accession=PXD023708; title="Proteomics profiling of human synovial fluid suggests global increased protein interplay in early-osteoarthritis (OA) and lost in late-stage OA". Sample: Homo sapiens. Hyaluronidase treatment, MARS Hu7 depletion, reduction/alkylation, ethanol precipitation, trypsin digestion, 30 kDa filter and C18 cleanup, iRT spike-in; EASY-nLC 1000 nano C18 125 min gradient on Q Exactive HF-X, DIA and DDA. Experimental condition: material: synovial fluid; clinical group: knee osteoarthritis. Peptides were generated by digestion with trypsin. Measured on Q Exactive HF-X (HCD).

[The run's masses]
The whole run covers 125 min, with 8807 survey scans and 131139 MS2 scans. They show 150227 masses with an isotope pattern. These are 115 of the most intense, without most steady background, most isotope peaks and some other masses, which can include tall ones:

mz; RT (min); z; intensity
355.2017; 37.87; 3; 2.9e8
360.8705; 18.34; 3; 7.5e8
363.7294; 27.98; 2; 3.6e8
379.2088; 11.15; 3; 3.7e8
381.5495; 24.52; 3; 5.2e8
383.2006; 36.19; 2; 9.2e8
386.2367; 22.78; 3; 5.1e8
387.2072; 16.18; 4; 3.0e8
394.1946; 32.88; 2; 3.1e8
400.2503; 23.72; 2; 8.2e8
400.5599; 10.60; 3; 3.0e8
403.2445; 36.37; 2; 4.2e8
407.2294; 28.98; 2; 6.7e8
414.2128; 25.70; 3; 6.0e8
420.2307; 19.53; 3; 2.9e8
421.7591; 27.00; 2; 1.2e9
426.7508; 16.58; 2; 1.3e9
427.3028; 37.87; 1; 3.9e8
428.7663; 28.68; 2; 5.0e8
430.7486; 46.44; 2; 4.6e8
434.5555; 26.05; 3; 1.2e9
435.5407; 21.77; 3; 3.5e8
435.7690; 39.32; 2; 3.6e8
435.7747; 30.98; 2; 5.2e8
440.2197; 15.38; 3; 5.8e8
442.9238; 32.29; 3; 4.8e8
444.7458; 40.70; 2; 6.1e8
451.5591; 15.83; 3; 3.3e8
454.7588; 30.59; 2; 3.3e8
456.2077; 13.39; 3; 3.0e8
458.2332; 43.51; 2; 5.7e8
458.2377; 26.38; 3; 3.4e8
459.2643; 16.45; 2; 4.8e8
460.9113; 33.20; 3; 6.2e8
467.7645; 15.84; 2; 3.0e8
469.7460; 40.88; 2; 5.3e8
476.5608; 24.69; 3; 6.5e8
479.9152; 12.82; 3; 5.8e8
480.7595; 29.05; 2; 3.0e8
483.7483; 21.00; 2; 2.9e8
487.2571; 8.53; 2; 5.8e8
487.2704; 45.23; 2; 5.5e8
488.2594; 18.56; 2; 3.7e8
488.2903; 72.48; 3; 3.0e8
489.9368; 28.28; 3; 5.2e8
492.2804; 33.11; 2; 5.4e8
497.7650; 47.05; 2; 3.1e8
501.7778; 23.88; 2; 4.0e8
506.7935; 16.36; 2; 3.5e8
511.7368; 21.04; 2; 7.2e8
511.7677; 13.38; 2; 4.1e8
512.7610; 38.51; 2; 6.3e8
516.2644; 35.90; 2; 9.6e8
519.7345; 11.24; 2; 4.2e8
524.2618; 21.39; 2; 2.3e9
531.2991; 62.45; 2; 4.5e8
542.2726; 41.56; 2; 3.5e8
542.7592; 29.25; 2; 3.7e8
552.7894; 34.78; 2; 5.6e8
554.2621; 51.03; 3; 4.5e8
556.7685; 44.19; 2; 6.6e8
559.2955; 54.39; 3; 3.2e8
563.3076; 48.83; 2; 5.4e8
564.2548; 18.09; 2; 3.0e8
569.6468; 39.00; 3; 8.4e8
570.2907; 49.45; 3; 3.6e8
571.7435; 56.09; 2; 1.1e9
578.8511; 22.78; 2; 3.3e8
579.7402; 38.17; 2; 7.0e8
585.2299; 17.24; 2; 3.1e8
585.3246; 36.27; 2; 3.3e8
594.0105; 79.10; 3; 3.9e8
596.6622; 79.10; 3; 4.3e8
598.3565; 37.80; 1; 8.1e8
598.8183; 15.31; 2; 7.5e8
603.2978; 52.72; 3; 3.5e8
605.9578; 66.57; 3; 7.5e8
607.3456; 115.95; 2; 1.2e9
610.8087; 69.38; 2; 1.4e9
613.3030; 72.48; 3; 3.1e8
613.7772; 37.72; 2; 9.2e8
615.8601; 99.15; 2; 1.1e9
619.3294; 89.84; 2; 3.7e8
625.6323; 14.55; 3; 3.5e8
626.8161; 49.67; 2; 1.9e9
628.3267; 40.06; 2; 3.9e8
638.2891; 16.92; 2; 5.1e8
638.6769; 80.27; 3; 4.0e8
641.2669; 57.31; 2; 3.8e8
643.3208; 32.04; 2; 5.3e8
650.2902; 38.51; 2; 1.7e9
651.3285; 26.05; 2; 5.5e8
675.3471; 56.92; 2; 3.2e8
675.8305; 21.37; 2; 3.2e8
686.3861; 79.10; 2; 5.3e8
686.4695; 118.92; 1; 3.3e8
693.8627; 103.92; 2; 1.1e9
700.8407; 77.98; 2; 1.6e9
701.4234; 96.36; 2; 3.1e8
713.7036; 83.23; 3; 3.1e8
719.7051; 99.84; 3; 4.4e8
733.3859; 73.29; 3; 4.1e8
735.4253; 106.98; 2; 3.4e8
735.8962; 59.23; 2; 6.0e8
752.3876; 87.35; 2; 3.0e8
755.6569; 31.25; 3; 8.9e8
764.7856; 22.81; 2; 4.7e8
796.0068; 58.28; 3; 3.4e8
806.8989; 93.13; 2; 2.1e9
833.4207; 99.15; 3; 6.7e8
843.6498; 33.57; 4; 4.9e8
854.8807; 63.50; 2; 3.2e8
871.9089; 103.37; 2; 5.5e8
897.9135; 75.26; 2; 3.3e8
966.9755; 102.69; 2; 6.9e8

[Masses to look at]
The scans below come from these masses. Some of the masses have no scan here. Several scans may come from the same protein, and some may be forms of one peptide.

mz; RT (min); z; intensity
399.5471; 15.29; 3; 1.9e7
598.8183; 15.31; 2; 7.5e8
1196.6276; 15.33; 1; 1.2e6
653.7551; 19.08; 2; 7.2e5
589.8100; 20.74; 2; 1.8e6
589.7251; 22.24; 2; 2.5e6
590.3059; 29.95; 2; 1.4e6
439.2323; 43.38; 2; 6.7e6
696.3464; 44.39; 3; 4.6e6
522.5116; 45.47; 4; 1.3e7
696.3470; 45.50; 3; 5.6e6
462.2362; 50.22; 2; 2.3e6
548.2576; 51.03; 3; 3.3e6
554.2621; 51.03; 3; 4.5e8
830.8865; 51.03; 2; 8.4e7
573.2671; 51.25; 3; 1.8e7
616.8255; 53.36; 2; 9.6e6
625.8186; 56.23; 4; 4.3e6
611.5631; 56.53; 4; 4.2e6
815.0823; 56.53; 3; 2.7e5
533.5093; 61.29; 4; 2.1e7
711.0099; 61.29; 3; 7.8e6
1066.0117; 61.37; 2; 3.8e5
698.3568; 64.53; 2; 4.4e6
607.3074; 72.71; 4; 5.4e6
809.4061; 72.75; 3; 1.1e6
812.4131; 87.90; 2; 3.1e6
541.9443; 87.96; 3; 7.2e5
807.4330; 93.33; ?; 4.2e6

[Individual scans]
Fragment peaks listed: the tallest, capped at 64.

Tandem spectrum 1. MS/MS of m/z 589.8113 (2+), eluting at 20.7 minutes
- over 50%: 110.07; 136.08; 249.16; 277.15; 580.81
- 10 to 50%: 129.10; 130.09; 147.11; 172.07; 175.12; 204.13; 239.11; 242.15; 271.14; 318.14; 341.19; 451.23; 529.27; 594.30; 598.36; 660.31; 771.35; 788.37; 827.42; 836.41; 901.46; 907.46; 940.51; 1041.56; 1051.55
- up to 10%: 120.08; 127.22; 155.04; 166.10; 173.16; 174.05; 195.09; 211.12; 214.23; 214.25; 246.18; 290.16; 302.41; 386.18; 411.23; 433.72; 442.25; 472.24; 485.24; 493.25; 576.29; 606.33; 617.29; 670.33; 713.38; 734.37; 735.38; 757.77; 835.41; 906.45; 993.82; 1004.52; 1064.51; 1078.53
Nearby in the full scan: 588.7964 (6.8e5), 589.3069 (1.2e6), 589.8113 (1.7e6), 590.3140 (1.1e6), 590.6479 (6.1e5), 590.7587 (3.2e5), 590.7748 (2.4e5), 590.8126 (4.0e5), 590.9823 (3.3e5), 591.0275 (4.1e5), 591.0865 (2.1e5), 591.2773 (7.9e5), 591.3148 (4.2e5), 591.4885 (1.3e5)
Suggested sequence: HTLNQID[-18.0106]EVK
Assignment confidence: 65%
Next best: HTLNQIDE[-18.0106]VK, probability 25%
Fragment matches (first sequence): [(110.07, "immonium H"), (129.10, "y1-H2O"), (130.09, "y1-NH3"), (147.11, "y1"), (211.12, "a2"), (239.11, "b2"), (246.18, "y2"), (472.24, "y4"), (576.29, "b5-H2O"), (580.81, "p-H2O²⁺"), (594.30, "b5"), (713.38, "y6"), (827.42, "y7"), (940.51, "y8"), (1041.56, "y9")]
Probably co-isolated: LYLQMSTHGK, charge 2, m/z 589.31; its peaks: y2 204.13, b2 277.15, y3 341.19, y5 529.27, y6 660.31, y7 788.37, y8 901.46, y9 1064.51

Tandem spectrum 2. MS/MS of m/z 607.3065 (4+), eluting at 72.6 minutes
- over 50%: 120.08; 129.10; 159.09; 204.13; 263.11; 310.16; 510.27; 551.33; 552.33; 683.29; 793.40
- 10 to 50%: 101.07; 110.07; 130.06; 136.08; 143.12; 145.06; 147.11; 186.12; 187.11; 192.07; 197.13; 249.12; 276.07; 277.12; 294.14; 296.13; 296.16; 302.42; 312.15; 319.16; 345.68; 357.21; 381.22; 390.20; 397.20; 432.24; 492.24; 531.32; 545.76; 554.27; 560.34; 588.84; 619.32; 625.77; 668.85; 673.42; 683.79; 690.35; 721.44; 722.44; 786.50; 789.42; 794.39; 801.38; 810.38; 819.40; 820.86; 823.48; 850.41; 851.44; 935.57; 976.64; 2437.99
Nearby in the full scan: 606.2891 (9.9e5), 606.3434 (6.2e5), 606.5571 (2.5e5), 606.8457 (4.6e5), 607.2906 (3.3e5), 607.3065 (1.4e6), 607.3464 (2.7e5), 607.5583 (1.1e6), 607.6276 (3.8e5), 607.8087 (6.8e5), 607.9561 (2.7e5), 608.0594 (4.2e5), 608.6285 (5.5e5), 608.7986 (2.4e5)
Suggested sequence: [-17.0265]-QLKEHAVEGDC[+57.0215]DFQLLKLDGK
Assignment confidence: 99%
Next best: n/a
Fragment matches: [(101.07, "immonium Q"), (110.07, "immonium H"), (120.08, "immonium F"), (129.10, "y1-H2O"), (147.11, "y1"), (186.12, "y2-H2O"), (187.11, "y2-NH3"), (197.13, "a2"), (204.13, "y2"), (310.16, "b5²⁺"), (319.16, "y3"), (345.68, "b6²⁺"), (357.21, "int KLD"), (432.24, "y4"), (531.32, "y9²⁺"), (545.76, "b10²⁺"), (560.34, "y5"), (588.84, "y10²⁺"), (619.32, "b5"), (625.77, "b11²⁺"), (668.85, "y11²⁺"), (673.42, "y6"), (683.29, "b12²⁺"), (690.35, "b6"), (786.50, "y7"), (789.42, "b7"), (810.38, "y14-H2O²⁺"), (819.40, "y14²⁺"), (820.86, "b14²⁺")]

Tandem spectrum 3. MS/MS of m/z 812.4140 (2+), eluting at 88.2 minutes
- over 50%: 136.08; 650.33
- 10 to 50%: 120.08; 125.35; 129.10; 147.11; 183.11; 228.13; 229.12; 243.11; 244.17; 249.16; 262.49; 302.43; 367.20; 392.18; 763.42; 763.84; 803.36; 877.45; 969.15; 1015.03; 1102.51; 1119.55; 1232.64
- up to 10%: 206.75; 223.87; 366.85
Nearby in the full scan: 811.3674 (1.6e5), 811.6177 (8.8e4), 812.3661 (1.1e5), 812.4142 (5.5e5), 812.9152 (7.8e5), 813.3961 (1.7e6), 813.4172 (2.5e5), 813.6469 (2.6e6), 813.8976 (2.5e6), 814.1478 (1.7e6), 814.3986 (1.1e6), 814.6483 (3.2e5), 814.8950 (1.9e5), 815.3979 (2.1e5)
Suggested sequence: IDYINQNLPWGYK
Assignment confidence: 99%
Next best: n/a
Fragment matches: [(129.10, "y1-H2O"), (136.08, "immonium Y"), (147.11, "y1"), (228.13, "int IN"), (229.12, "b2"), (243.11, "int NQ"), (367.20, "y3"), (392.18, "b3"), (650.33, "y5"), (763.42, "y6"), (877.45, "y7"), (1119.55, "y9"), (1232.64, "y10")]

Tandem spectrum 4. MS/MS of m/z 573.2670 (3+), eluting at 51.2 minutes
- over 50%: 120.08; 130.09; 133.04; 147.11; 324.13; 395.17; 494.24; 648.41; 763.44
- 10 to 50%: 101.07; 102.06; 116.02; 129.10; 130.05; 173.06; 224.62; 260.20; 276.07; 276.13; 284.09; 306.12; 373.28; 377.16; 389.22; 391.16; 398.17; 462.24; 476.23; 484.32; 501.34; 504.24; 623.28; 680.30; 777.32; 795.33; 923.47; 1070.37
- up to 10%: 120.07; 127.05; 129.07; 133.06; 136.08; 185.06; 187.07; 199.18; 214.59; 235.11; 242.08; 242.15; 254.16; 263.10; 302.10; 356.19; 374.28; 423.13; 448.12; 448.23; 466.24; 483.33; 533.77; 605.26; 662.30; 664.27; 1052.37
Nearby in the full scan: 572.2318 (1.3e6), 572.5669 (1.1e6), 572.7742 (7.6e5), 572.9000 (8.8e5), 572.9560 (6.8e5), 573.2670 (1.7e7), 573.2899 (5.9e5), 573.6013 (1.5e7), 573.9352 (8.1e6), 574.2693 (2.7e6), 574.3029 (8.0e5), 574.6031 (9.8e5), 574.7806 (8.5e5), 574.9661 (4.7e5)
Suggested sequence: EH[+57.0215]AVEGDC[+57.0215]DFQLLK
Assignment confidence: 50%
Next best: [+57.0215]-EHAVEGDC[+57.0215]DFQLLK, probability 30%; E[+57.0215]HAVEGDC[+57.0215]DFQLLK, probability 10%
Fragment matches (first sequence): [(101.07, "immonium Q"), (102.06, "a1"), (120.08, "immonium F"), (129.10, "y1-H2O"), (130.09, "y1-NH3"), (133.04, "immonium C(cam)"), (147.11, "y1"), (173.06, "int GD"), (187.07, "int EG"), (235.11, "int DF-CO"), (242.15, "int QL"), (260.20, "y2"), (263.10, "int DF"), (276.07, "int DC[+57.0215]"), (276.13, "int FQ"), (306.12, "b2-H2O"), (324.13, "b2"), (373.28, "y3"), (377.16, "b3-H2O"), (389.22, "int FQL"), (391.16, "int DFQ"), (395.17, "b3"), (398.17, "b7²⁺"), (423.13, "int C[+57.0215]DF"), (448.12, "int GDC[+57.0215]D"), (462.24, "y7²⁺"), (466.24, "a4"), (476.23, "b4-H2O"), (483.33, "y4-H2O"), (484.32, "y4-NH3"), (494.24, "b4"), (501.34, "y4"), (504.24, "int DFQL"), (605.26, "b5-H2O"), (623.28, "b5"), (648.41, "y5"), (662.30, "b6-H2O"), (680.30, "b6"), (763.44, "y6"), (777.32, "b7-H2O"), (795.33, "b7"), (923.47, "y7"), (1052.37, "b9-H2O")]

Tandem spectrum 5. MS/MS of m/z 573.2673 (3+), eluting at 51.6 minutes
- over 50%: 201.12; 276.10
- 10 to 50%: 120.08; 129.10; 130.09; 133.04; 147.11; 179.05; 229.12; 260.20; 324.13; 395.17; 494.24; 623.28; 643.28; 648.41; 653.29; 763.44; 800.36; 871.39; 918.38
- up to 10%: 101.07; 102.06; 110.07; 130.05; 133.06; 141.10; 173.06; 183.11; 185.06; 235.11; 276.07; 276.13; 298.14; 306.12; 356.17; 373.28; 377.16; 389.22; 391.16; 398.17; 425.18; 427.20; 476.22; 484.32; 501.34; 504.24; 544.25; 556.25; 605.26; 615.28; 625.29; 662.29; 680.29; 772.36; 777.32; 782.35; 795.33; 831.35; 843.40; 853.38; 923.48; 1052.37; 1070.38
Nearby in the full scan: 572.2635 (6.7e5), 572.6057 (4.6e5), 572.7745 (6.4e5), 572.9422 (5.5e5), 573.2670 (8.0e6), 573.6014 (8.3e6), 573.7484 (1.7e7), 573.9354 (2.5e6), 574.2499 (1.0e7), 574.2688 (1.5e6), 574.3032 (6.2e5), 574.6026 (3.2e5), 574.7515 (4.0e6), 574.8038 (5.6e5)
Suggested sequence: EH[+57.0215]AVEGDC[+57.0215]DFQLLK
Assignment confidence: 50%
Next best: [+57.0215]-EHAVEGDC[+57.0215]DFQLLK, probability 15%; E[+57.0215]HAVEGDC[+57.0215]DFQLLK, probability 5%
Fragment matches (first sequence): [(101.07, "immonium Q"), (102.06, "a1"), (110.07, "immonium H"), (120.08, "immonium F"), (129.10, "y1-H2O"), (130.09, "y1-NH3"), (133.04, "immonium C(cam)"), (147.11, "y1"), (260.20, "y2"), (306.12, "b2-H2O"), (324.13, "b2"), (373.28, "y3"), (377.16, "b3-H2O"), (389.22, "int FQL"), (391.16, "int DFQ"), (395.17, "b3"), (398.17, "b7²⁺"), (476.22, "b4-H2O"), (484.32, "y4-NH3"), (494.24, "b4"), (501.34, "y4"), (504.24, "int DFQL"), (605.26, "b5-H2O"), (623.28, "b5"), (648.41, "y5"), (662.29, "b6-H2O"), (680.29, "b6"), (763.44, "y6"), (777.32, "b7-H2O"), (795.33, "b7"), (1052.37, "b9-H2O"), (1070.38, "b9")]

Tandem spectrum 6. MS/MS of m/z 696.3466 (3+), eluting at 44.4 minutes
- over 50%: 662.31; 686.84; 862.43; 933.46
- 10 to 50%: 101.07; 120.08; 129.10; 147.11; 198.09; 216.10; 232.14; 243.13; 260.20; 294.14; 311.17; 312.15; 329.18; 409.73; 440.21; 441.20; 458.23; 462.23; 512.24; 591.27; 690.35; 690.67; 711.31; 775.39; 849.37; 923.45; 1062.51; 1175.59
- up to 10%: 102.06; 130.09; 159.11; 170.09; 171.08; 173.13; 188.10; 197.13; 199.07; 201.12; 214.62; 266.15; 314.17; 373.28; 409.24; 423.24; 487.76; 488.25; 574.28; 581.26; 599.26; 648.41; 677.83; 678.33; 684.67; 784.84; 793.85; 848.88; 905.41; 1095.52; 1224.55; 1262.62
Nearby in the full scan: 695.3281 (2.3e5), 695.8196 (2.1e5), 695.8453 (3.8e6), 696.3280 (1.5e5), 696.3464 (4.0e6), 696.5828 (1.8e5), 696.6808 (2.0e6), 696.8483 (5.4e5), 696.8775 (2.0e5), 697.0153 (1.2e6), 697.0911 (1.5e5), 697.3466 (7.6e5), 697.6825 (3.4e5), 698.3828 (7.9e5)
Suggested sequence: QLK[+57.0215]EHAVEGDC[+57.0215]DFQLLK
Assignment confidence: 40%
Next best: QLKEH[+57.0215]AVEGDC[+57.0215]DFQLLK, probability 25%
Fragment matches (first sequence): [(101.07, "a1"), (102.06, "immonium E"), (120.08, "immonium F"), (129.10, "y1-H2O"), (130.09, "y1-NH3"), (147.11, "y1"), (260.20, "y2"), (373.28, "y3"), (423.24, "b7-H2O²⁺"), (462.23, "y7²⁺"), (487.76, "b8-H2O²⁺"), (488.25, "b8-NH3²⁺"), (574.28, "b10-NH3²⁺"), (648.41, "y5"), (662.31, "y11²⁺"), (690.35, "p-H2O³⁺"), (690.67, "p-NH3³⁺"), (711.31, "b12-H2O²⁺"), (784.84, "b13-H2O²⁺"), (793.85, "b13²⁺"), (848.88, "b14-H2O²⁺"), (849.37, "b14-NH3²⁺"), (905.41, "b15-H2O²⁺"), (923.45, "y15²⁺"), (1095.52, "y9"), (1224.55, "y10")]

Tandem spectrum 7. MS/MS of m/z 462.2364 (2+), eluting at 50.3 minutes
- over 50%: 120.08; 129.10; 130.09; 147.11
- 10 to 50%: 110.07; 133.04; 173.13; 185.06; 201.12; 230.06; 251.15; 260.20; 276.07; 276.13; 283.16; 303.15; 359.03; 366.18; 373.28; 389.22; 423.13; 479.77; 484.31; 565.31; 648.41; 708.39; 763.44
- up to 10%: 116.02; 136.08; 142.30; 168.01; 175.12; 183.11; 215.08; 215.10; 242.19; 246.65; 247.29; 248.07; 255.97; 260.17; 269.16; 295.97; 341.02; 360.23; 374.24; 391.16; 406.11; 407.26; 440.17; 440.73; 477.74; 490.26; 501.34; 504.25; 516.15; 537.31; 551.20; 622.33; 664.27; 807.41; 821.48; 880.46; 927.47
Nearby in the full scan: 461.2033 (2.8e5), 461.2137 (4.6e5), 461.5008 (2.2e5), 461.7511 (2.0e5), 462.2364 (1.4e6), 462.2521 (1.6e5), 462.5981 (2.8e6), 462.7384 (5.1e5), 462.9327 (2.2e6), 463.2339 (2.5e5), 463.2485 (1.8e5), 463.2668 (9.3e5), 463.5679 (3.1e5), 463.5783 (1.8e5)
Suggested sequence: C[+57.0215]DFQLLK
Assignment confidence: 99%
Next best: n/a
Fragment matches: [(120.08, "immonium F"), (129.10, "y1-H2O"), (130.09, "y1-NH3"), (133.04, "a1"), (147.11, "y1"), (242.19, "y2-H2O"), (248.07, "a2"), (260.20, "y2"), (276.07, "b2"), (276.13, "int FQ"), (373.28, "y3"), (389.22, "int FQL"), (391.16, "int DFQ"), (423.13, "b3"), (484.31, "y4-NH3"), (501.34, "y4"), (504.25, "int DFQL"), (551.20, "b4"), (648.41, "y5"), (664.27, "b5"), (763.44, "y6")]

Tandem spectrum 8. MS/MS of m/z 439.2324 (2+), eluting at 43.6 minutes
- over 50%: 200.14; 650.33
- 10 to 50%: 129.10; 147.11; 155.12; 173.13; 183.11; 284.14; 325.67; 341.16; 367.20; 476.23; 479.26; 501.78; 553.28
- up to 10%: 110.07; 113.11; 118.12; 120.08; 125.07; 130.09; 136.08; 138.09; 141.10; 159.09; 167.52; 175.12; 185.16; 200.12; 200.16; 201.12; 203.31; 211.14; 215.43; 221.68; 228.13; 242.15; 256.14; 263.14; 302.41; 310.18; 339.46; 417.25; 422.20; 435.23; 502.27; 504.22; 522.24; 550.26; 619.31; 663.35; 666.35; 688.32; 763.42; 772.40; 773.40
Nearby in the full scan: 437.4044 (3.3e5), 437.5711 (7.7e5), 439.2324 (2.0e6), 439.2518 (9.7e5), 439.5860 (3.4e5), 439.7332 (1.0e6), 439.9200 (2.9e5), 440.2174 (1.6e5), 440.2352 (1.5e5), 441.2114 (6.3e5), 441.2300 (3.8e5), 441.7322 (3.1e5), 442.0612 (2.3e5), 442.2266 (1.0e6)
Against scan 3, the neutral mass is about 746.36 Da lighter. The peaks in common include that scan's y1, y3, y5 and y6.
Suggested sequence: NLPWGYK
Assignment confidence: 99%
Next best: n/a
Fragment matches: [(129.10, "y1-H2O"), (130.09, "y1-NH3"), (136.08, "immonium Y"), (147.11, "y1"), (159.09, "immonium W"), (200.14, "a2"), (228.13, "b2"), (256.14, "int PW-CO"), (284.14, "int PW"), (310.18, "y2"), (325.67, "y5²⁺"), (341.16, "int PWG"), (367.20, "y3"), (504.22, "int PWGY"), (553.28, "y4"), (650.33, "y5"), (763.42, "y6")]

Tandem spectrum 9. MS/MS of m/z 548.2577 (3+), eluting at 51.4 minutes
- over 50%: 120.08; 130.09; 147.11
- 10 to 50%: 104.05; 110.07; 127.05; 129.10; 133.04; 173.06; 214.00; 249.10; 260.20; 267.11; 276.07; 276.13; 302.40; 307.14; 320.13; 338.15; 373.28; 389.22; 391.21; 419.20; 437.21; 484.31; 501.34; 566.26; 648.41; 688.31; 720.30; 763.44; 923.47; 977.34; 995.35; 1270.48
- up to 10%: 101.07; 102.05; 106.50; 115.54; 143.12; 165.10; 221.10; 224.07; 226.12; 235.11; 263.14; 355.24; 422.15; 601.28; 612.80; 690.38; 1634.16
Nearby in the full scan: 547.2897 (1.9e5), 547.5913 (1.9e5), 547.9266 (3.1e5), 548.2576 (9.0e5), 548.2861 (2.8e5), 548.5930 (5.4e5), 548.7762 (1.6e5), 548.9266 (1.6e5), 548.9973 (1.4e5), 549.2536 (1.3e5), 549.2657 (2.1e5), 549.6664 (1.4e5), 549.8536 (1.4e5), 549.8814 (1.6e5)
Compared with scan 7, the neutral mass is about 719.29 Da heavier. Recurring here: that scan's y1, y2, y3, y4, y5 and y6. Shifted by that mass: scan 7's b2 to 995.35 (b9 here), b4 to 1270.48 (b11 here).
Suggested sequence: EHAVEGD[-18.0106]C[+57.0215]DFQLLK
Assignment confidence: 85%
Next best: n/a
Fragment matches: [(101.07, "immonium Q"), (102.05, "a1"), (110.07, "immonium H"), (120.08, "immonium F"), (129.10, "y1-H2O"), (130.09, "y1-NH3"), (133.04, "immonium C(cam)"), (147.11, "y1"), (249.10, "b2-H2O"), (260.20, "y2"), (267.11, "b2"), (276.07, "int C[+57.0215]D"), (276.13, "int FQ"), (320.13, "b3-H2O"), (338.15, "b3"), (355.24, "int QLL"), (373.28, "y3"), (389.22, "int FQL"), (419.20, "b4-H2O"), (437.21, "b4"), (484.31, "y4-NH3"), (501.34, "y4"), (566.26, "b5"), (648.41, "y5"), (720.30, "b7"), (763.44, "y6"), (923.47, "y7"), (977.34, "b9-H2O"), (995.35, "b9"), (1270.48, "b11")]

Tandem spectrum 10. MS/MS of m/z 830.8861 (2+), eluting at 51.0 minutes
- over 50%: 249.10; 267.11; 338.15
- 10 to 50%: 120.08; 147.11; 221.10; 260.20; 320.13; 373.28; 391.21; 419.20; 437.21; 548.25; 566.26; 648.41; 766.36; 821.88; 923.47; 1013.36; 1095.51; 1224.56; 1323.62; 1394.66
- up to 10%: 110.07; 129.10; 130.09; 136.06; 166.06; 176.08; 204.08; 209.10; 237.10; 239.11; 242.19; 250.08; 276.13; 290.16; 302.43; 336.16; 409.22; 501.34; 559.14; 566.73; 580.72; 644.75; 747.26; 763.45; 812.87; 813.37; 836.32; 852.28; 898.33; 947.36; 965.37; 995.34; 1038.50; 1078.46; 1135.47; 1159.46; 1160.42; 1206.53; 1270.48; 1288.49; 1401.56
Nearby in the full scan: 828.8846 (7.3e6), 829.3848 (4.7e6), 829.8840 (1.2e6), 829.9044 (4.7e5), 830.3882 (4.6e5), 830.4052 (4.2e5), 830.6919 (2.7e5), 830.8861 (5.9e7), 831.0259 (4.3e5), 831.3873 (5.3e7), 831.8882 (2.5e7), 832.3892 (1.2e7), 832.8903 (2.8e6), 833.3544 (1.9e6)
Against scan 9, this peptide measures about 18.01 Da heavier. The peaks in common include scan 9's b5, y1, y2, y3, y4, y5, y6 and y7. Shifted by that mass: scan 9's b9 to 1013.36, b11 to 1288.49.
Suggested sequence: EHAVEGDC[+57.0215]DFQLLK
Assignment confidence: 99%
Next best: n/a
Fragment matches: [(110.07, "immonium H"), (120.08, "immonium F"), (129.10, "y1-H2O"), (130.09, "y1-NH3"), (147.11, "y1"), (209.10, "int HA"), (239.11, "a2"), (242.19, "y2-H2O"), (249.10, "b2-H2O"), (260.20, "y2"), (267.11, "b2"), (276.13, "int FQ"), (320.13, "b3-H2O"), (338.15, "b3"), (373.28, "y3"), (409.22, "a4"), (419.20, "b4-H2O"), (437.21, "b4"), (501.34, "y4"), (548.25, "b5-H2O"), (566.26, "b5"), (580.72, "b10²⁺"), (644.75, "b11²⁺"), (648.41, "y5"), (763.45, "y6"), (766.36, "y13²⁺"), (821.88, "p-H2O²⁺"), (898.33, "b8"), (923.47, "y7"), (995.34, "b9-H2O"), (1013.36, "b9"), (1038.50, "y8"), (1095.51, "y9"), (1160.42, "b10"), (1206.53, "y10-H2O"), (1224.56, "y10"), (1270.48, "b11-H2O"), (1288.49, "b11"), (1323.62, "y11"), (1394.66, "y12"), (1401.56, "b12")]

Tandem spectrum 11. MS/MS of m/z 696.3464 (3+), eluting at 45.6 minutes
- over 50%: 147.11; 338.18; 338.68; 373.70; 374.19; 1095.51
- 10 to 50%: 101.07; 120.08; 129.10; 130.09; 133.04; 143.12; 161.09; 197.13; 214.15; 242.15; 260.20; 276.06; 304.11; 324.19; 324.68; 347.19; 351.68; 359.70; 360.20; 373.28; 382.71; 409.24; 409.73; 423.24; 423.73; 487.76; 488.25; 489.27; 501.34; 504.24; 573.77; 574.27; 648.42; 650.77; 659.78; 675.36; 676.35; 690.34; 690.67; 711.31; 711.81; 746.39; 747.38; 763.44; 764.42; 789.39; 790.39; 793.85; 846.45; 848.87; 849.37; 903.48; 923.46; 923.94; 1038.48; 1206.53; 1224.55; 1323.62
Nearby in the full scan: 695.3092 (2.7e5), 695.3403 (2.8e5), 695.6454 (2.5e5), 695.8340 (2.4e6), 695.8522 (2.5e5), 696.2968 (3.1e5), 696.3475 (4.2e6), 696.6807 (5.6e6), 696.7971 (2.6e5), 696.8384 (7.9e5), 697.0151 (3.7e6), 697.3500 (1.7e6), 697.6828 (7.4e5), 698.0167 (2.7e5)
Suggested sequence: QLK[+57.0215]EHAVEGDC[+57.0215]DFQLLK
Assignment confidence: 40%
Next best: QLKEH[+57.0215]AVEGDC[+57.0215]DFQLLK, probability 30%
Fragment matches (first sequence): [(101.07, "a1"), (120.08, "immonium F"), (129.10, "y1-H2O"), (130.09, "y1-NH3"), (133.04, "immonium C(cam)"), (147.11, "y1"), (214.15, "a2"), (242.15, "b2"), (260.20, "y2"), (276.06, "int DC[+57.0215]"), (338.18, "b5-H2O²⁺"), (338.68, "b5-NH3²⁺"), (347.19, "b5²⁺"), (373.28, "y3"), (373.70, "b6-H2O²⁺"), (374.19, "b6-NH3²⁺"), (382.71, "b6²⁺"), (423.24, "b7-H2O²⁺"), (423.73, "b7-NH3²⁺"), (487.76, "b8-H2O²⁺"), (488.25, "b8-NH3²⁺"), (501.34, "y4"), (504.24, "int DFQL"), (573.77, "b10-H2O²⁺"), (574.27, "b10-NH3²⁺"), (648.42, "y5"), (675.36, "b5-H2O"), (676.35, "b5-NH3"), (690.34, "p-H2O³⁺"), (690.67, "p-NH3³⁺"), (711.31, "b12-H2O²⁺"), (711.81, "b12-NH3²⁺"), (746.39, "b6-H2O"), (747.38, "b6-NH3"), (763.44, "y6"), (764.42, "b6"), (793.85, "b13²⁺"), (846.45, "b7-NH3"), (848.87, "b14-H2O²⁺"), (849.37, "b14-NH3²⁺"), (923.46, "y7"), (1038.48, "y8"), (1095.51, "y9"), (1206.53, "y10-H2O"), (1224.55, "y10"), (1323.62, "y11")]

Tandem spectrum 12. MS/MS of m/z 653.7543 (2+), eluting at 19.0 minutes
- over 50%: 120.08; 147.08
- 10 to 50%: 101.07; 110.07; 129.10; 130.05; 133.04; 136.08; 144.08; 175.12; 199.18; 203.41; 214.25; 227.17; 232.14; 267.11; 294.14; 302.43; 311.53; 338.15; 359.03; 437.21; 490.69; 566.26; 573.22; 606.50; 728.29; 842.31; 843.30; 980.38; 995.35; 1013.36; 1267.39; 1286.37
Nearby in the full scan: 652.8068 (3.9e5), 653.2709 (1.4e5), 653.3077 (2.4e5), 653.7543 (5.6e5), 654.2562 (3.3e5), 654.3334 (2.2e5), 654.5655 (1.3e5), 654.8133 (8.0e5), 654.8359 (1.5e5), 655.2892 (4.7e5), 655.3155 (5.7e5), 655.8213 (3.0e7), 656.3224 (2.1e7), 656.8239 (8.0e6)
Relative to scan 10, this peptide measures about 354.26 Da lighter. The peaks in common include scan 10's b2, b3, b4, b5 and b9. Moved by the same mass: scan 10's y4 to 147.08 (y1 here), y5 to 294.14 (y2 here).
Suggested sequence: EHAVEGDC[+57.0215]DFQ
Assignment confidence: 98%
Next best: n/a
Fragment matches: [(101.07, "immonium Q"), (110.07, "immonium H"), (120.08, "immonium F"), (130.05, "y1-NH3"), (133.04, "immonium C(cam)"), (147.08, "y1"), (267.11, "b2"), (294.14, "y2"), (338.15, "b3"), (437.21, "b4"), (566.26, "b5"), (995.35, "b9-H2O"), (1013.36, "b9")]

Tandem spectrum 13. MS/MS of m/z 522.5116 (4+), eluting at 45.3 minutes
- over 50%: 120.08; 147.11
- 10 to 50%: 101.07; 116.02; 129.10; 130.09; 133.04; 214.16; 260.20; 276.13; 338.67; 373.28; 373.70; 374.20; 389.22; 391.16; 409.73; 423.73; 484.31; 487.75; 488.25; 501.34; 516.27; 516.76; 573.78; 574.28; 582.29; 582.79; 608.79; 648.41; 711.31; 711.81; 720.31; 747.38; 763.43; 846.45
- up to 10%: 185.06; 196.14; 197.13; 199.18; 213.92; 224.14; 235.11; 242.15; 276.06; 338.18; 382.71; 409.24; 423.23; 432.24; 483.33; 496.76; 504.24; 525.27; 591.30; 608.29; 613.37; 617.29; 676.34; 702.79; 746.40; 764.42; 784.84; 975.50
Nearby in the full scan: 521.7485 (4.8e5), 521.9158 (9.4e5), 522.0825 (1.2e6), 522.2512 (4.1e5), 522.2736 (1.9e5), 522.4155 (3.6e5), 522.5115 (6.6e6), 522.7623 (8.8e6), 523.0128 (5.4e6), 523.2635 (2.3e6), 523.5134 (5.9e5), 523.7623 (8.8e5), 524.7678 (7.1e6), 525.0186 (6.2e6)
Suggested sequence: QLK[+57.0215]EHAVEGDC[+57.0215]DFQLLK
Assignment confidence: 40%
Next best: QLKEH[+57.0215]AVEGDC[+57.0215]DFQLLK, probability 30%
Fragment matches (first sequence): [(101.07, "a1"), (120.08, "immonium F"), (129.10, "y1-H2O"), (130.09, "y1-NH3"), (133.04, "immonium C(cam)"), (147.11, "y1"), (214.16, "a2"), (224.14, "b2-H2O"), (242.15, "b2"), (260.20, "y2"), (276.06, "int DC[+57.0215]"), (276.13, "int FQ"), (338.18, "b5-H2O²⁺"), (338.67, "b5-NH3²⁺"), (373.28, "y3"), (373.70, "b6-H2O²⁺"), (374.20, "b6-NH3²⁺"), (382.71, "b6²⁺"), (389.22, "int FQL"), (391.16, "int DFQ"), (423.23, "b7-H2O²⁺"), (423.73, "b7-NH3²⁺"), (432.24, "b7²⁺"), (483.33, "y4-H2O"), (484.31, "y4-NH3"), (487.75, "b8-H2O²⁺"), (488.25, "b8-NH3²⁺"), (496.76, "b8²⁺"), (501.34, "y4"), (504.24, "int DFQL"), (516.27, "b9-H2O²⁺"), (516.76, "b9-NH3²⁺"), (525.27, "b9²⁺"), (573.78, "b10-H2O²⁺"), (574.28, "b10-NH3²⁺"), (582.79, "b10²⁺"), (648.41, "y5"), (676.34, "b5-NH3"), (711.31, "b12-H2O²⁺"), (711.81, "b12-NH3²⁺"), (720.31, "b12²⁺"), (746.40, "b6-H2O"), (747.38, "b6-NH3"), (763.43, "y6"), (784.84, "b13-H2O²⁺"), (846.45, "b7-NH3")]

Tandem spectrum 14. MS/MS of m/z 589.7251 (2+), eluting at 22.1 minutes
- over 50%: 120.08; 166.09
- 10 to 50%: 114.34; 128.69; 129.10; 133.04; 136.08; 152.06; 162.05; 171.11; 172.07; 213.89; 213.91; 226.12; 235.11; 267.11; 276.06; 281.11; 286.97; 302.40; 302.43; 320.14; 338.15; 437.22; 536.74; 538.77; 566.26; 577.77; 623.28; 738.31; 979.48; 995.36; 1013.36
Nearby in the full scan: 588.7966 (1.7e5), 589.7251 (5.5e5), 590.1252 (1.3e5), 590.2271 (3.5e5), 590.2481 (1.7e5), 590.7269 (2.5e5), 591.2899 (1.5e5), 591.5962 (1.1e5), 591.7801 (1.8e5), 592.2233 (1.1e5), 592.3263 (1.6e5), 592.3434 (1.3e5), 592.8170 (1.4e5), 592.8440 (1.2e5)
Against scan 12, this peptide measures about 128.06 Da lighter. Shared peaks include scan 12's b2, b3, b4, b5 and b9. Moved by the same mass: that scan's y2 to 166.09 (y1 here).
Suggested sequence: EHAVEGDC[+57.0215]DF
Assignment confidence: 99%
Next best: n/a
Fragment matches: [(120.08, "immonium F"), (133.04, "immonium C(cam)"), (166.09, "y1"), (171.11, "int AV"), (267.11, "b2"), (276.06, "int DC[+57.0215]"), (281.11, "y2"), (320.14, "b3-H2O"), (338.15, "b3"), (437.22, "b4"), (566.26, "b5"), (623.28, "b6"), (738.31, "b7"), (995.36, "b9-H2O"), (1013.36, "b9")]

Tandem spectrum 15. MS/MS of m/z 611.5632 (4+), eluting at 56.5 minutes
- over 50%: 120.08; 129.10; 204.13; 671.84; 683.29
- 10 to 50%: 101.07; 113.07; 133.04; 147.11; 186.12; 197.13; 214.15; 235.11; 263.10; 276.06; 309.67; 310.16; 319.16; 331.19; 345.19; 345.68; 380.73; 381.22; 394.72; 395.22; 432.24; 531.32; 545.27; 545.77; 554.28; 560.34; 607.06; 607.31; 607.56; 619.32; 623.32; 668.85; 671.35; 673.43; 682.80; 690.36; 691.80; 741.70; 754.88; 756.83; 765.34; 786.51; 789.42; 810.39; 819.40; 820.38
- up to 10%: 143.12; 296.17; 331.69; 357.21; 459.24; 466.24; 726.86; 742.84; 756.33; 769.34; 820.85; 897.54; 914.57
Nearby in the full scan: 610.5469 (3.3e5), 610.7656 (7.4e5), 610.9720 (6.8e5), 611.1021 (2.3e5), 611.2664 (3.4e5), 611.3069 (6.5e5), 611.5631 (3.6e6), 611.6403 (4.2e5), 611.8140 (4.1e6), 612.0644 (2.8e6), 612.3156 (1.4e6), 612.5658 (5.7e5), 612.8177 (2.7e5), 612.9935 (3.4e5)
Compared with scan 2, this peptide measures about 17.03 Da heavier. Recurring here: scan 2's y3, y4, y5, y6, y7, y9²⁺, y11²⁺ and y14²⁺. Shifted by that mass, divided by the ion's charge: that scan's b10²⁺ to 554.28, b12²⁺ to 691.80.
Suggested sequence: QLKEHAVEGDC[+57.0215]DFQLLKLDGK
Assignment confidence: 99%
Next best: n/a
Fragment matches: [(101.07, "a1"), (120.08, "immonium F"), (129.10, "y1-H2O"), (133.04, "immonium C(cam)"), (147.11, "y1"), (186.12, "y2-H2O"), (204.13, "y2"), (214.15, "a2"), (235.11, "int DF-CO"), (263.10, "int DF"), (276.06, "int DC[+57.0215]"), (309.67, "b5-H2O²⁺"), (310.16, "b5-NH3²⁺"), (319.16, "y3"), (345.19, "b6-H2O²⁺"), (345.68, "b6-NH3²⁺"), (357.21, "int KLD"), (394.72, "b7-H2O²⁺"), (395.22, "b7-NH3²⁺"), (432.24, "y4"), (459.24, "b8-H2O²⁺"), (466.24, "int KEHA"), (531.32, "y9²⁺"), (545.27, "b10-H2O²⁺"), (545.77, "b10-NH3²⁺"), (554.28, "b10²⁺"), (560.34, "y5"), (607.06, "p-H2O⁴⁺"), (607.31, "p-NH3⁴⁺"), (607.56, "p-NH3⁴⁺ isotope"), (619.32, "b5-NH3"), (668.85, "y11²⁺"), (673.43, "y6"), (682.80, "b12-H2O²⁺"), (683.29, "b12-NH3²⁺"), (690.36, "b6-NH3"), (691.80, "b12²⁺"), (754.88, "y13²⁺"), (756.33, "b13-H2O²⁺"), (756.83, "b13-NH3²⁺"), (765.34, "b13²⁺"), (786.51, "y7"), (789.42, "b7-NH3"), (810.39, "y14-H2O²⁺"), (819.40, "y14²⁺"), (820.85, "b14-NH3²⁺"), (897.54, "y8-NH3"), (914.57, "y8")]

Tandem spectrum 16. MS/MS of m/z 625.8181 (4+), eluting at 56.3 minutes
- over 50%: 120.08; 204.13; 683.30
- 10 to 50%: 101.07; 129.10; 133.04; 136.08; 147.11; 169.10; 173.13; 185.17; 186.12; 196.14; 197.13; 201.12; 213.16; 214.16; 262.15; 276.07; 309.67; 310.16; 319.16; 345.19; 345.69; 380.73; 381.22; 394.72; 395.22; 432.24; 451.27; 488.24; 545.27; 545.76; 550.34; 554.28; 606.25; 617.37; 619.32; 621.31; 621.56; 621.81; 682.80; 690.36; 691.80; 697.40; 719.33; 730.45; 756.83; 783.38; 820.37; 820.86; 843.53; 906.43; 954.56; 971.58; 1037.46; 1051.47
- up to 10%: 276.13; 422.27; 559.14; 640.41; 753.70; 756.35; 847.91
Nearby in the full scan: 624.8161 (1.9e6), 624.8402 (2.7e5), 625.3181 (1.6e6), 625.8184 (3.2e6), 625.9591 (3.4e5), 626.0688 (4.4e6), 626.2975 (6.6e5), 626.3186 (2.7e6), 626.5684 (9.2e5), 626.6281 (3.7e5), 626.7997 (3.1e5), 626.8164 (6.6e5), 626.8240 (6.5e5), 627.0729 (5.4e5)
Relative to scan 15, the neutral mass is about 57.02 Da heavier. The peaks in common include scan 15's b10²⁺, b12²⁺, y1, y2, y3 and y4. Moved by the same mass, divided by the ion's charge: scan 15's y5 to 617.37, y6 to 730.45, y7 to 843.53, y8 to 971.58, y13²⁺ to 783.38.
Suggested sequence: QLKEHAVEGDC[+57.0215]DFQLLK[+57.0215]LDGK
Assignment confidence: 90%
Next best: n/a
Fragment matches: [(101.07, "a1"), (120.08, "immonium F"), (129.10, "y1-H2O"), (133.04, "immonium C(cam)"), (147.11, "y1"), (186.12, "y2-H2O"), (204.13, "y2"), (214.16, "a2"), (276.07, "int DC[+57.0215]"), (276.13, "int FQ"), (309.67, "b5-H2O²⁺"), (310.16, "b5-NH3²⁺"), (319.16, "y3"), (345.19, "b6-H2O²⁺"), (345.69, "b6-NH3²⁺"), (394.72, "b7-H2O²⁺"), (395.22, "b7-NH3²⁺"), (422.27, "y7²⁺"), (432.24, "y4"), (545.27, "b10-H2O²⁺"), (545.76, "b10-NH3²⁺"), (554.28, "b10²⁺"), (617.37, "y5"), (619.32, "b5-NH3"), (621.31, "p-H2O⁴⁺"), (621.56, "p-NH3⁴⁺"), (621.81, "p-NH3⁴⁺ isotope"), (682.80, "b12-H2O²⁺"), (683.30, "b12-NH3²⁺"), (690.36, "b17³⁺"), (691.80, "b12²⁺"), (730.45, "y6"), (753.70, "y19³⁺"), (756.35, "b13-H2O²⁺"), (756.83, "b13-NH3²⁺"), (783.38, "y13²⁺"), (820.37, "b14-H2O²⁺"), (820.86, "b14-NH3²⁺"), (843.53, "y7"), (847.91, "y14²⁺"), (954.56, "y8-NH3"), (971.58, "y8")]

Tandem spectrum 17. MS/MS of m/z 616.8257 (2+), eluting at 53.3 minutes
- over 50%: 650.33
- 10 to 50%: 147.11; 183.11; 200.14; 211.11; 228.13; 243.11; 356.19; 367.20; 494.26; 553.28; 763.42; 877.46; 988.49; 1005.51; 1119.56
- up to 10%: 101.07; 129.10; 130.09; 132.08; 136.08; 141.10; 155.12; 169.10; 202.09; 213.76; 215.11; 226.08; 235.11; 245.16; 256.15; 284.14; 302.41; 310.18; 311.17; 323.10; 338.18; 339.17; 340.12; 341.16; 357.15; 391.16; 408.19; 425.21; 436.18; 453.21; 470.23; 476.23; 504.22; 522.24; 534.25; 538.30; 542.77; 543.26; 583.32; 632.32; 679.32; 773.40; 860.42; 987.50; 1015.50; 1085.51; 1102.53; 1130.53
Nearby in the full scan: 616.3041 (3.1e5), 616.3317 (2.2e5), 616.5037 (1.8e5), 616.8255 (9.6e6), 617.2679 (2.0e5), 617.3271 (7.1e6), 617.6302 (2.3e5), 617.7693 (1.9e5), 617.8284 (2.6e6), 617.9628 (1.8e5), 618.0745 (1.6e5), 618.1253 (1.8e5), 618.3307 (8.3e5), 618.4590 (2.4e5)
Relative to scan 8, this peptide measures about 355.19 Da heavier. Shared peaks include that scan's y1, y2, y3, y4, y5 and y6. Moved by the same mass: that scan's b2 to 583.32 (b5 here).
Suggested sequence: INQNLPWGYK
Assignment confidence: 99%
Next best: n/a
Fragment matches: [(101.07, "immonium Q"), (129.10, "y1-H2O"), (130.09, "y1-NH3"), (136.08, "immonium Y"), (147.11, "y1"), (200.14, "a2"), (211.11, "b2-NH3"), (215.11, "int NQ-CO"), (228.13, "b2"), (243.11, "int NQ"), (256.15, "int PW-CO"), (284.14, "int PW"), (310.18, "y2"), (338.18, "b3-H2O"), (339.17, "b3-NH3"), (341.16, "int PWG"), (356.19, "b3"), (357.15, "int NQN"), (367.20, "y3"), (453.21, "b4-NH3"), (470.23, "b4"), (504.22, "int PWGY"), (553.28, "y4"), (583.32, "b5"), (650.33, "y5"), (763.42, "y6"), (860.42, "y7-NH3"), (877.46, "y7"), (988.49, "y8-NH3"), (1005.51, "y8"), (1102.53, "y9-NH3"), (1119.56, "y9")]

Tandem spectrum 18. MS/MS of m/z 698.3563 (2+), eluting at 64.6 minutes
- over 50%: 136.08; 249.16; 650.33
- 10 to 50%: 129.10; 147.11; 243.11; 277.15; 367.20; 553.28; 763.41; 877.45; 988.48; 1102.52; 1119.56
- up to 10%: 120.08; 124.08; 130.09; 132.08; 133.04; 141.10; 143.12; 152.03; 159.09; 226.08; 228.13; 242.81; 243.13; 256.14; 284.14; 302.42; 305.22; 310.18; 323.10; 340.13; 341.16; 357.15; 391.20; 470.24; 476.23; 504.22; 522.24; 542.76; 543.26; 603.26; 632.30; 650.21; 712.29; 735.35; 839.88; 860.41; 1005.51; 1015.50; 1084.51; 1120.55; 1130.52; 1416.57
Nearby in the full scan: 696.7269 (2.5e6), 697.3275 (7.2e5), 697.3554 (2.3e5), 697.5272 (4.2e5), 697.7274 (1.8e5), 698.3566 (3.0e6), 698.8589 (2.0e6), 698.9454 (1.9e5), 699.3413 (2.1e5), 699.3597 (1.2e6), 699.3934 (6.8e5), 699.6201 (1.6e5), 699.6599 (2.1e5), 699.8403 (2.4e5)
Against scan 17, this peptide measures about 163.06 Da heavier. Recurring here: scan 17's y2, y3, y4, y5, y6, y7, y8 and y9. Shifted by that mass: scan 17's b2 to 391.20 (b3 here).
Suggested sequence: YINQNLPWGYK
Assignment confidence: 99%
Next best: n/a
Fragment matches: [(129.10, "y1-H2O"), (130.09, "y1-NH3"), (136.08, "immonium Y"), (147.11, "y1"), (159.09, "immonium W"), (228.13, "int IN"), (243.11, "int NQ"), (249.16, "a2"), (256.14, "int PW-CO"), (277.15, "b2"), (284.14, "int PW"), (310.18, "y2"), (341.16, "int PWG"), (357.15, "int NQN"), (367.20, "y3"), (391.20, "b3"), (470.24, "int INQN"), (504.22, "int PWGY"), (553.28, "y4"), (650.33, "y5"), (763.41, "y6"), (877.45, "y7"), (988.48, "y8-NH3"), (1005.51, "y8"), (1102.52, "y9-NH3"), (1119.56, "y9")]

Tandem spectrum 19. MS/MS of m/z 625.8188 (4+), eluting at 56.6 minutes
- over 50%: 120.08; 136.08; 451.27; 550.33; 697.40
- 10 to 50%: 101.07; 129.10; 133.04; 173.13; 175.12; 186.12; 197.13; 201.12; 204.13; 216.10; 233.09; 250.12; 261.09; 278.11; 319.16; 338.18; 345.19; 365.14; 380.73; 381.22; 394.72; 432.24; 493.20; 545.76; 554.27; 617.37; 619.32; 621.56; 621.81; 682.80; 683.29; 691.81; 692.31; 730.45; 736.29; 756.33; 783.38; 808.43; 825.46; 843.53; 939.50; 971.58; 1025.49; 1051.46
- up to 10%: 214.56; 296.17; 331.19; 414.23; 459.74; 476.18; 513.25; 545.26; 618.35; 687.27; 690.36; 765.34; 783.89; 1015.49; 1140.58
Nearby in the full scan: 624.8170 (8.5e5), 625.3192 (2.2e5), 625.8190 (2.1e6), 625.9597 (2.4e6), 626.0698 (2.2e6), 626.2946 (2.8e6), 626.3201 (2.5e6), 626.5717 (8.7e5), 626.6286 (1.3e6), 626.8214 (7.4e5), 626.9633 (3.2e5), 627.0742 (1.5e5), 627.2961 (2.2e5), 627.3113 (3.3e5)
The same precursor as scan 16 and at about the same time. The peaks in common include that scan's y2, y3, y4, y5, y6, y7, y8 and y13²⁺.
Suggested sequence: QLKEHAVEGDC[+57.0215]DFQLLK[+57.0215]LDGK
Assignment confidence: 90%
Next best: n/a
Fragment matches: [(101.07, "a1"), (120.08, "immonium F"), (129.10, "y1-H2O"), (133.04, "immonium C(cam)"), (186.12, "y2-H2O"), (204.13, "y2"), (319.16, "y3"), (345.19, "b6-H2O²⁺"), (394.72, "b7-H2O²⁺"), (414.23, "y4-H2O"), (432.24, "y4"), (459.74, "b8-NH3²⁺"), (545.26, "b10-H2O²⁺"), (545.76, "b10-NH3²⁺"), (554.27, "b10²⁺"), (617.37, "y5"), (619.32, "b5-NH3"), (621.56, "p-NH3⁴⁺"), (621.81, "p-NH3⁴⁺ isotope"), (682.80, "b12-H2O²⁺"), (683.29, "b12-NH3²⁺"), (690.36, "b6-NH3"), (691.81, "b12²⁺"), (692.31, "b12²⁺ isotope"), (730.45, "y6"), (756.33, "b13-H2O²⁺"), (765.34, "b13²⁺"), (783.38, "y13²⁺"), (843.53, "y7"), (971.58, "y8")]

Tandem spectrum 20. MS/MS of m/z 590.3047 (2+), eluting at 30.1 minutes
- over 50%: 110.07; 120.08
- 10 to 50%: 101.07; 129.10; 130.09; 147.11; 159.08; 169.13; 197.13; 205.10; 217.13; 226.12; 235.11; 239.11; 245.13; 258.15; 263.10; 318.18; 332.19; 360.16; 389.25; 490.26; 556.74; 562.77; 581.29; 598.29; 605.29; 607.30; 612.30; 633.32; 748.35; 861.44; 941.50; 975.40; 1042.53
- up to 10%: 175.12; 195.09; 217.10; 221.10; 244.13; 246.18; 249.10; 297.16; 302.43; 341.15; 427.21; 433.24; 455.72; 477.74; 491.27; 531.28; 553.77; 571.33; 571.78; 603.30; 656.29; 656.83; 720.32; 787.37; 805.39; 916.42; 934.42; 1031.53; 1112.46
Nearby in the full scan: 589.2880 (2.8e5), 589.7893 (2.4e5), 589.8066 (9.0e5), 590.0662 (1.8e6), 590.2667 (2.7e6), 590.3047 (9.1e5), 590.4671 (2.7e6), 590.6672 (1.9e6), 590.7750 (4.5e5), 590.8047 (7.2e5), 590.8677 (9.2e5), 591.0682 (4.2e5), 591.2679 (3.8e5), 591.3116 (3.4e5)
Suggested sequence: HTLN[-17.0265]QIDEVK
Assignment confidence: 50%
Next best: HTLNQ[-17.0265]IDEVK, probability 20%
Fragment matches (first sequence): [(101.07, "immonium Q"), (110.07, "immonium H"), (129.10, "y1-H2O"), (130.09, "y1-NH3"), (147.11, "y1"), (221.10, "b2-H2O"), (239.11, "b2"), (246.18, "y2"), (490.26, "y4"), (581.29, "p-H2O²⁺"), (787.37, "b7-H2O"), (805.39, "b7"), (916.42, "b8-H2O"), (934.42, "b8"), (941.50, "y8"), (1042.53, "y9")]

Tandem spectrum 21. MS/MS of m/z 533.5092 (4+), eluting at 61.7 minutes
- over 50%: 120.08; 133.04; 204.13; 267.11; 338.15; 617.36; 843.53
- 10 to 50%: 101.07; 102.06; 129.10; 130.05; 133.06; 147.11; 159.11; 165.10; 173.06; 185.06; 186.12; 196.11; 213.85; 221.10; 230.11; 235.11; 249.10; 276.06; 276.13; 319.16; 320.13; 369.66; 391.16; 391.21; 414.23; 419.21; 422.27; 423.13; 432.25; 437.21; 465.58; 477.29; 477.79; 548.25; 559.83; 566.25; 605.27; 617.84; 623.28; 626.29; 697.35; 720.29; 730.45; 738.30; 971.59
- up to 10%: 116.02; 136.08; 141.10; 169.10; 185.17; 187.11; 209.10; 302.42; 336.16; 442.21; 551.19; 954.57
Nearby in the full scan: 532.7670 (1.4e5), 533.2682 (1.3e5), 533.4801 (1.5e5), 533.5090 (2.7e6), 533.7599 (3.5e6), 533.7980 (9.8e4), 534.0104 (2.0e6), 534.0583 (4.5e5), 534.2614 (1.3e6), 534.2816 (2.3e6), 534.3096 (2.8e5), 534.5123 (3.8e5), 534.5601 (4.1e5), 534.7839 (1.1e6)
Compared with scan 15, the neutral mass is about 312.22 Da lighter. Shared peaks include that scan's y1, y2, y3 and y4.
Suggested sequence: EHAVEGDC[+57.0215]DFQLLK[+57.0215]LDGK
Assignment confidence: 75%
Next best: n/a
Fragment matches: [(101.07, "immonium Q"), (102.06, "a1"), (120.08, "immonium F"), (129.10, "y1-H2O"), (133.04, "immonium C(cam)"), (147.11, "y1"), (173.06, "int GD"), (186.12, "y2-H2O"), (187.11, "y2-NH3"), (204.13, "y2"), (209.10, "int HA"), (249.10, "b2-H2O"), (267.11, "b2"), (276.06, "int DC[+57.0215]"), (276.13, "int FQ"), (319.16, "y3"), (320.13, "b3-H2O"), (338.15, "b3"), (369.66, "b7²⁺"), (391.16, "int DFQ"), (414.23, "y4-H2O"), (419.21, "b4-H2O"), (422.27, "y7²⁺"), (423.13, "int C[+57.0215]DF"), (432.25, "y4"), (437.21, "b4"), (477.29, "y8-H2O²⁺"), (477.79, "y8-NH3²⁺"), (548.25, "b5-H2O"), (551.19, "int C[+57.0215]DFQ"), (559.83, "y9²⁺"), (566.25, "b5"), (605.27, "b6-H2O"), (617.36, "y5"), (623.28, "b6"), (720.29, "b7-H2O"), (730.45, "y6"), (738.30, "b7"), (843.53, "y7"), (954.57, "y8-NH3"), (971.59, "y8")]

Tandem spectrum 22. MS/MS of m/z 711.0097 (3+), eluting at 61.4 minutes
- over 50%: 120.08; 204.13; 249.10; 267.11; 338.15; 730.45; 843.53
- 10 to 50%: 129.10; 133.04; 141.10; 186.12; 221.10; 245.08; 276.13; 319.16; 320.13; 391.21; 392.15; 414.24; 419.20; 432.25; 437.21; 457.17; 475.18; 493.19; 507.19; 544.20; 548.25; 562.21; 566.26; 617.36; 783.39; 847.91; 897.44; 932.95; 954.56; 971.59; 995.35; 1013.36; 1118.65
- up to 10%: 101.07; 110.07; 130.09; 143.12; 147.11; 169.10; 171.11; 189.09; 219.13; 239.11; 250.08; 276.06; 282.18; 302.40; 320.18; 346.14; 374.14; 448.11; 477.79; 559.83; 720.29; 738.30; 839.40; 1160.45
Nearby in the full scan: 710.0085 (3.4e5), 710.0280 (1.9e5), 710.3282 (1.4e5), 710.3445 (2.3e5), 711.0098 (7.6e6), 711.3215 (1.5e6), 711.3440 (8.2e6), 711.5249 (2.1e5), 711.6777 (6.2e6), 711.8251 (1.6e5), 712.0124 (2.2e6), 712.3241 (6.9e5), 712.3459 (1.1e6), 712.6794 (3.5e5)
Against scan 15, the neutral mass is about 312.22 Da lighter. Recurring here: scan 15's y1, y2, y3 and y4.
Suggested sequence: EHAVEGDC[+57.0215]DFQLLK[+57.0215]LDGK
Assignment confidence: 90%
Next best: n/a
Fragment matches: [(101.07, "immonium Q"), (110.07, "immonium H"), (120.08, "immonium F"), (129.10, "y1-H2O"), (130.09, "y1-NH3"), (133.04, "immonium C(cam)"), (143.12, "int AV-CO"), (147.11, "y1"), (171.11, "int AV"), (186.12, "y2-H2O"), (204.13, "y2"), (239.11, "a2"), (249.10, "b2-H2O"), (267.11, "b2"), (276.06, "int DC[+57.0215]"), (276.13, "int FQ"), (319.16, "y3"), (320.13, "b3-H2O"), (338.15, "b3"), (414.24, "y4-H2O"), (419.20, "b4-H2O"), (432.25, "y4"), (437.21, "b4"), (448.11, "int GDC[+57.0215]D"), (477.79, "y8-NH3²⁺"), (507.19, "b9²⁺"), (548.25, "b5-H2O"), (559.83, "y9²⁺"), (566.26, "b5"), (617.36, "y5"), (720.29, "b7-H2O"), (730.45, "y6"), (738.30, "b7"), (783.39, "y13²⁺"), (839.40, "y14-NH3²⁺"), (843.53, "y7"), (847.91, "y14²⁺"), (897.44, "y15²⁺"), (954.56, "y8-NH3"), (971.59, "y8"), (995.35, "b9-H2O"), (1013.36, "b9"), (1118.65, "y9")]

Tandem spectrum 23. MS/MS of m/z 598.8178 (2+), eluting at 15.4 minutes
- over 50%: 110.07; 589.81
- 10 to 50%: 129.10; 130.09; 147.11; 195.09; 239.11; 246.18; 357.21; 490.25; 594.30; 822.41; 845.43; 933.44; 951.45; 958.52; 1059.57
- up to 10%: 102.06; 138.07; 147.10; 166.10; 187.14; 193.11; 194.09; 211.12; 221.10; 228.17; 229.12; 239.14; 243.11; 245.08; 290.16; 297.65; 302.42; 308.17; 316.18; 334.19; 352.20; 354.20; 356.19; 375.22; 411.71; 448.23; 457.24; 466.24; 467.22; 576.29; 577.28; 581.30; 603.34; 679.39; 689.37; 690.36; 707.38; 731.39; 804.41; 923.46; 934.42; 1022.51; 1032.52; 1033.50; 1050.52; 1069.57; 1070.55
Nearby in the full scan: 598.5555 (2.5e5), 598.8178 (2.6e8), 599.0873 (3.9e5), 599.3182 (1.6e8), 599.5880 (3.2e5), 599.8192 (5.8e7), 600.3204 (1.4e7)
Suggested sequence: HTLNQIDEVK
Assignment confidence: 99%
Next best: n/a
Fragment matches: [(102.06, "immonium E"), (110.07, "immonium H"), (129.10, "y1-H2O"), (130.09, "y1-NH3"), (147.11, "y1"), (211.12, "a2"), (221.10, "b2-H2O"), (228.17, "y2-H2O"), (229.12, "int ID"), (239.11, "b2"), (243.11, "int NQ"), (245.08, "int DE"), (246.18, "y2"), (297.65, "b5²⁺"), (334.19, "b3-H2O"), (352.20, "b3"), (354.20, "b6²⁺"), (356.19, "int LNQ"), (357.21, "y3-H2O"), (375.22, "y3"), (411.71, "b7²⁺"), (448.23, "b4-H2O"), (457.24, "int TLNQ"), (466.24, "b4"), (467.22, "b8-H2O²⁺"), (490.25, "y4"), (576.29, "b5-H2O"), (589.81, "p-H2O²⁺"), (594.30, "b5"), (603.34, "y5"), (679.39, "a6"), (689.37, "b6-H2O"), (690.36, "b6-NH3"), (707.38, "b6"), (731.39, "y6"), (804.41, "b7-H2O"), (822.41, "b7"), (845.43, "y7"), (923.46, "a8"), (933.44, "b8-H2O"), (934.42, "b8-NH3"), (951.45, "b8"), (958.52, "y8"), (1032.52, "b9-H2O"), (1033.50, "b9-NH3"), (1050.52, "b9"), (1059.57, "y9")]

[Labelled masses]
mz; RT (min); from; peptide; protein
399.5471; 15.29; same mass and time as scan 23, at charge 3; HTLNQIDEVK; AHSG
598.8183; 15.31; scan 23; HTLNQIDEVK; AHSG
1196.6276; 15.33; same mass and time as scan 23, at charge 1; HTLNQIDEVK; AHSG
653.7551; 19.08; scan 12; EHAVEGDC[+57.0215]DFQ; AHSG
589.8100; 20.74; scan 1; HTLNQID[-18.0106]EVK (site uncertain); AHSG
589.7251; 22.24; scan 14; EHAVEGDC[+57.0215]DF; AHSG
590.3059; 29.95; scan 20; HTLN[-17.0265]QIDEVK (uncertain); AHSG, if the peptide is right
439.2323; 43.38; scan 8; NLPWGYK; AHSG
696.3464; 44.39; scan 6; QLK[+57.0215]EHAVEGDC[+57.0215]DFQLLK (only a guess); AHSG, if the peptide is right
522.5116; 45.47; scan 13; QLK[+57.0215]EHAVEGDC[+57.0215]DFQLLK (only a guess); AHSG, if the peptide is right
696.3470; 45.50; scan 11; QLK[+57.0215]EHAVEGDC[+57.0215]DFQLLK (only a guess); AHSG, if the peptide is right
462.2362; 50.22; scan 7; C[+57.0215]DFQLLK; AHSG
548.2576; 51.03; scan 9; EHAVEGD[-18.0106]C[+57.0215]DFQLLK; AHSG
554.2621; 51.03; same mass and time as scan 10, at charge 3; EHAVEGDC[+57.0215]DFQLLK; AHSG
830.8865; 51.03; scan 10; EHAVEGDC[+57.0215]DFQLLK; AHSG
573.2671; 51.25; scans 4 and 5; EH[+57.0215]AVEGDC[+57.0215]DFQLLK (uncertain); AHSG, if the peptide is right
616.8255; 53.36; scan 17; INQNLPWGYK; AHSG
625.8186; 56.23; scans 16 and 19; QLKEHAVEGDC[+57.0215]DFQLLK[+57.0215]LDGK; AHSG
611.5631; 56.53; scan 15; QLKEHAVEGDC[+57.0215]DFQLLKLDGK; AHSG
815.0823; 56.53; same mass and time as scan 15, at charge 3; QLKEHAVEGDC[+57.0215]DFQLLKLDGK; AHSG
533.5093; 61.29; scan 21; EHAVEGDC[+57.0215]DFQLLK[+57.0215]LDGK (uncertain); AHSG, if the peptide is right
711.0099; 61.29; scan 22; EHAVEGDC[+57.0215]DFQLLK[+57.0215]LDGK; AHSG
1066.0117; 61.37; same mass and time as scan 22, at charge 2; EHAVEGDC[+57.0215]DFQLLK[+57.0215]LDGK; AHSG
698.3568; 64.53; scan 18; YINQNLPWGYK; AHSG
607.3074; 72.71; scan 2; [-17.0265]-QLKEHAVEGDC[+57.0215]DFQLLKLDGK; AHSG
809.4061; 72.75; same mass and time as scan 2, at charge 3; [-17.0265]-QLKEHAVEGDC[+57.0215]DFQLLKLDGK; AHSG
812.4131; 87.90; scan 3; IDYINQNLPWGYK; AHSG
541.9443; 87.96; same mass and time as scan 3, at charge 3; IDYINQNLPWGYK; AHSG
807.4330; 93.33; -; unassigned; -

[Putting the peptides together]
- Scans 1, 2, 3, 4, 7, 8, 9, 10, 12, 14, 15, 16, 17, 18, 19, 22 and 23: 11 peptides of Alpha-2-HS-glycoprotein (AHSG, P02765). These scans cover residues 45-67 and 104-124 of its 367 residues. Scans 5, 6, 11, 13, 20 and 21 may belong here too.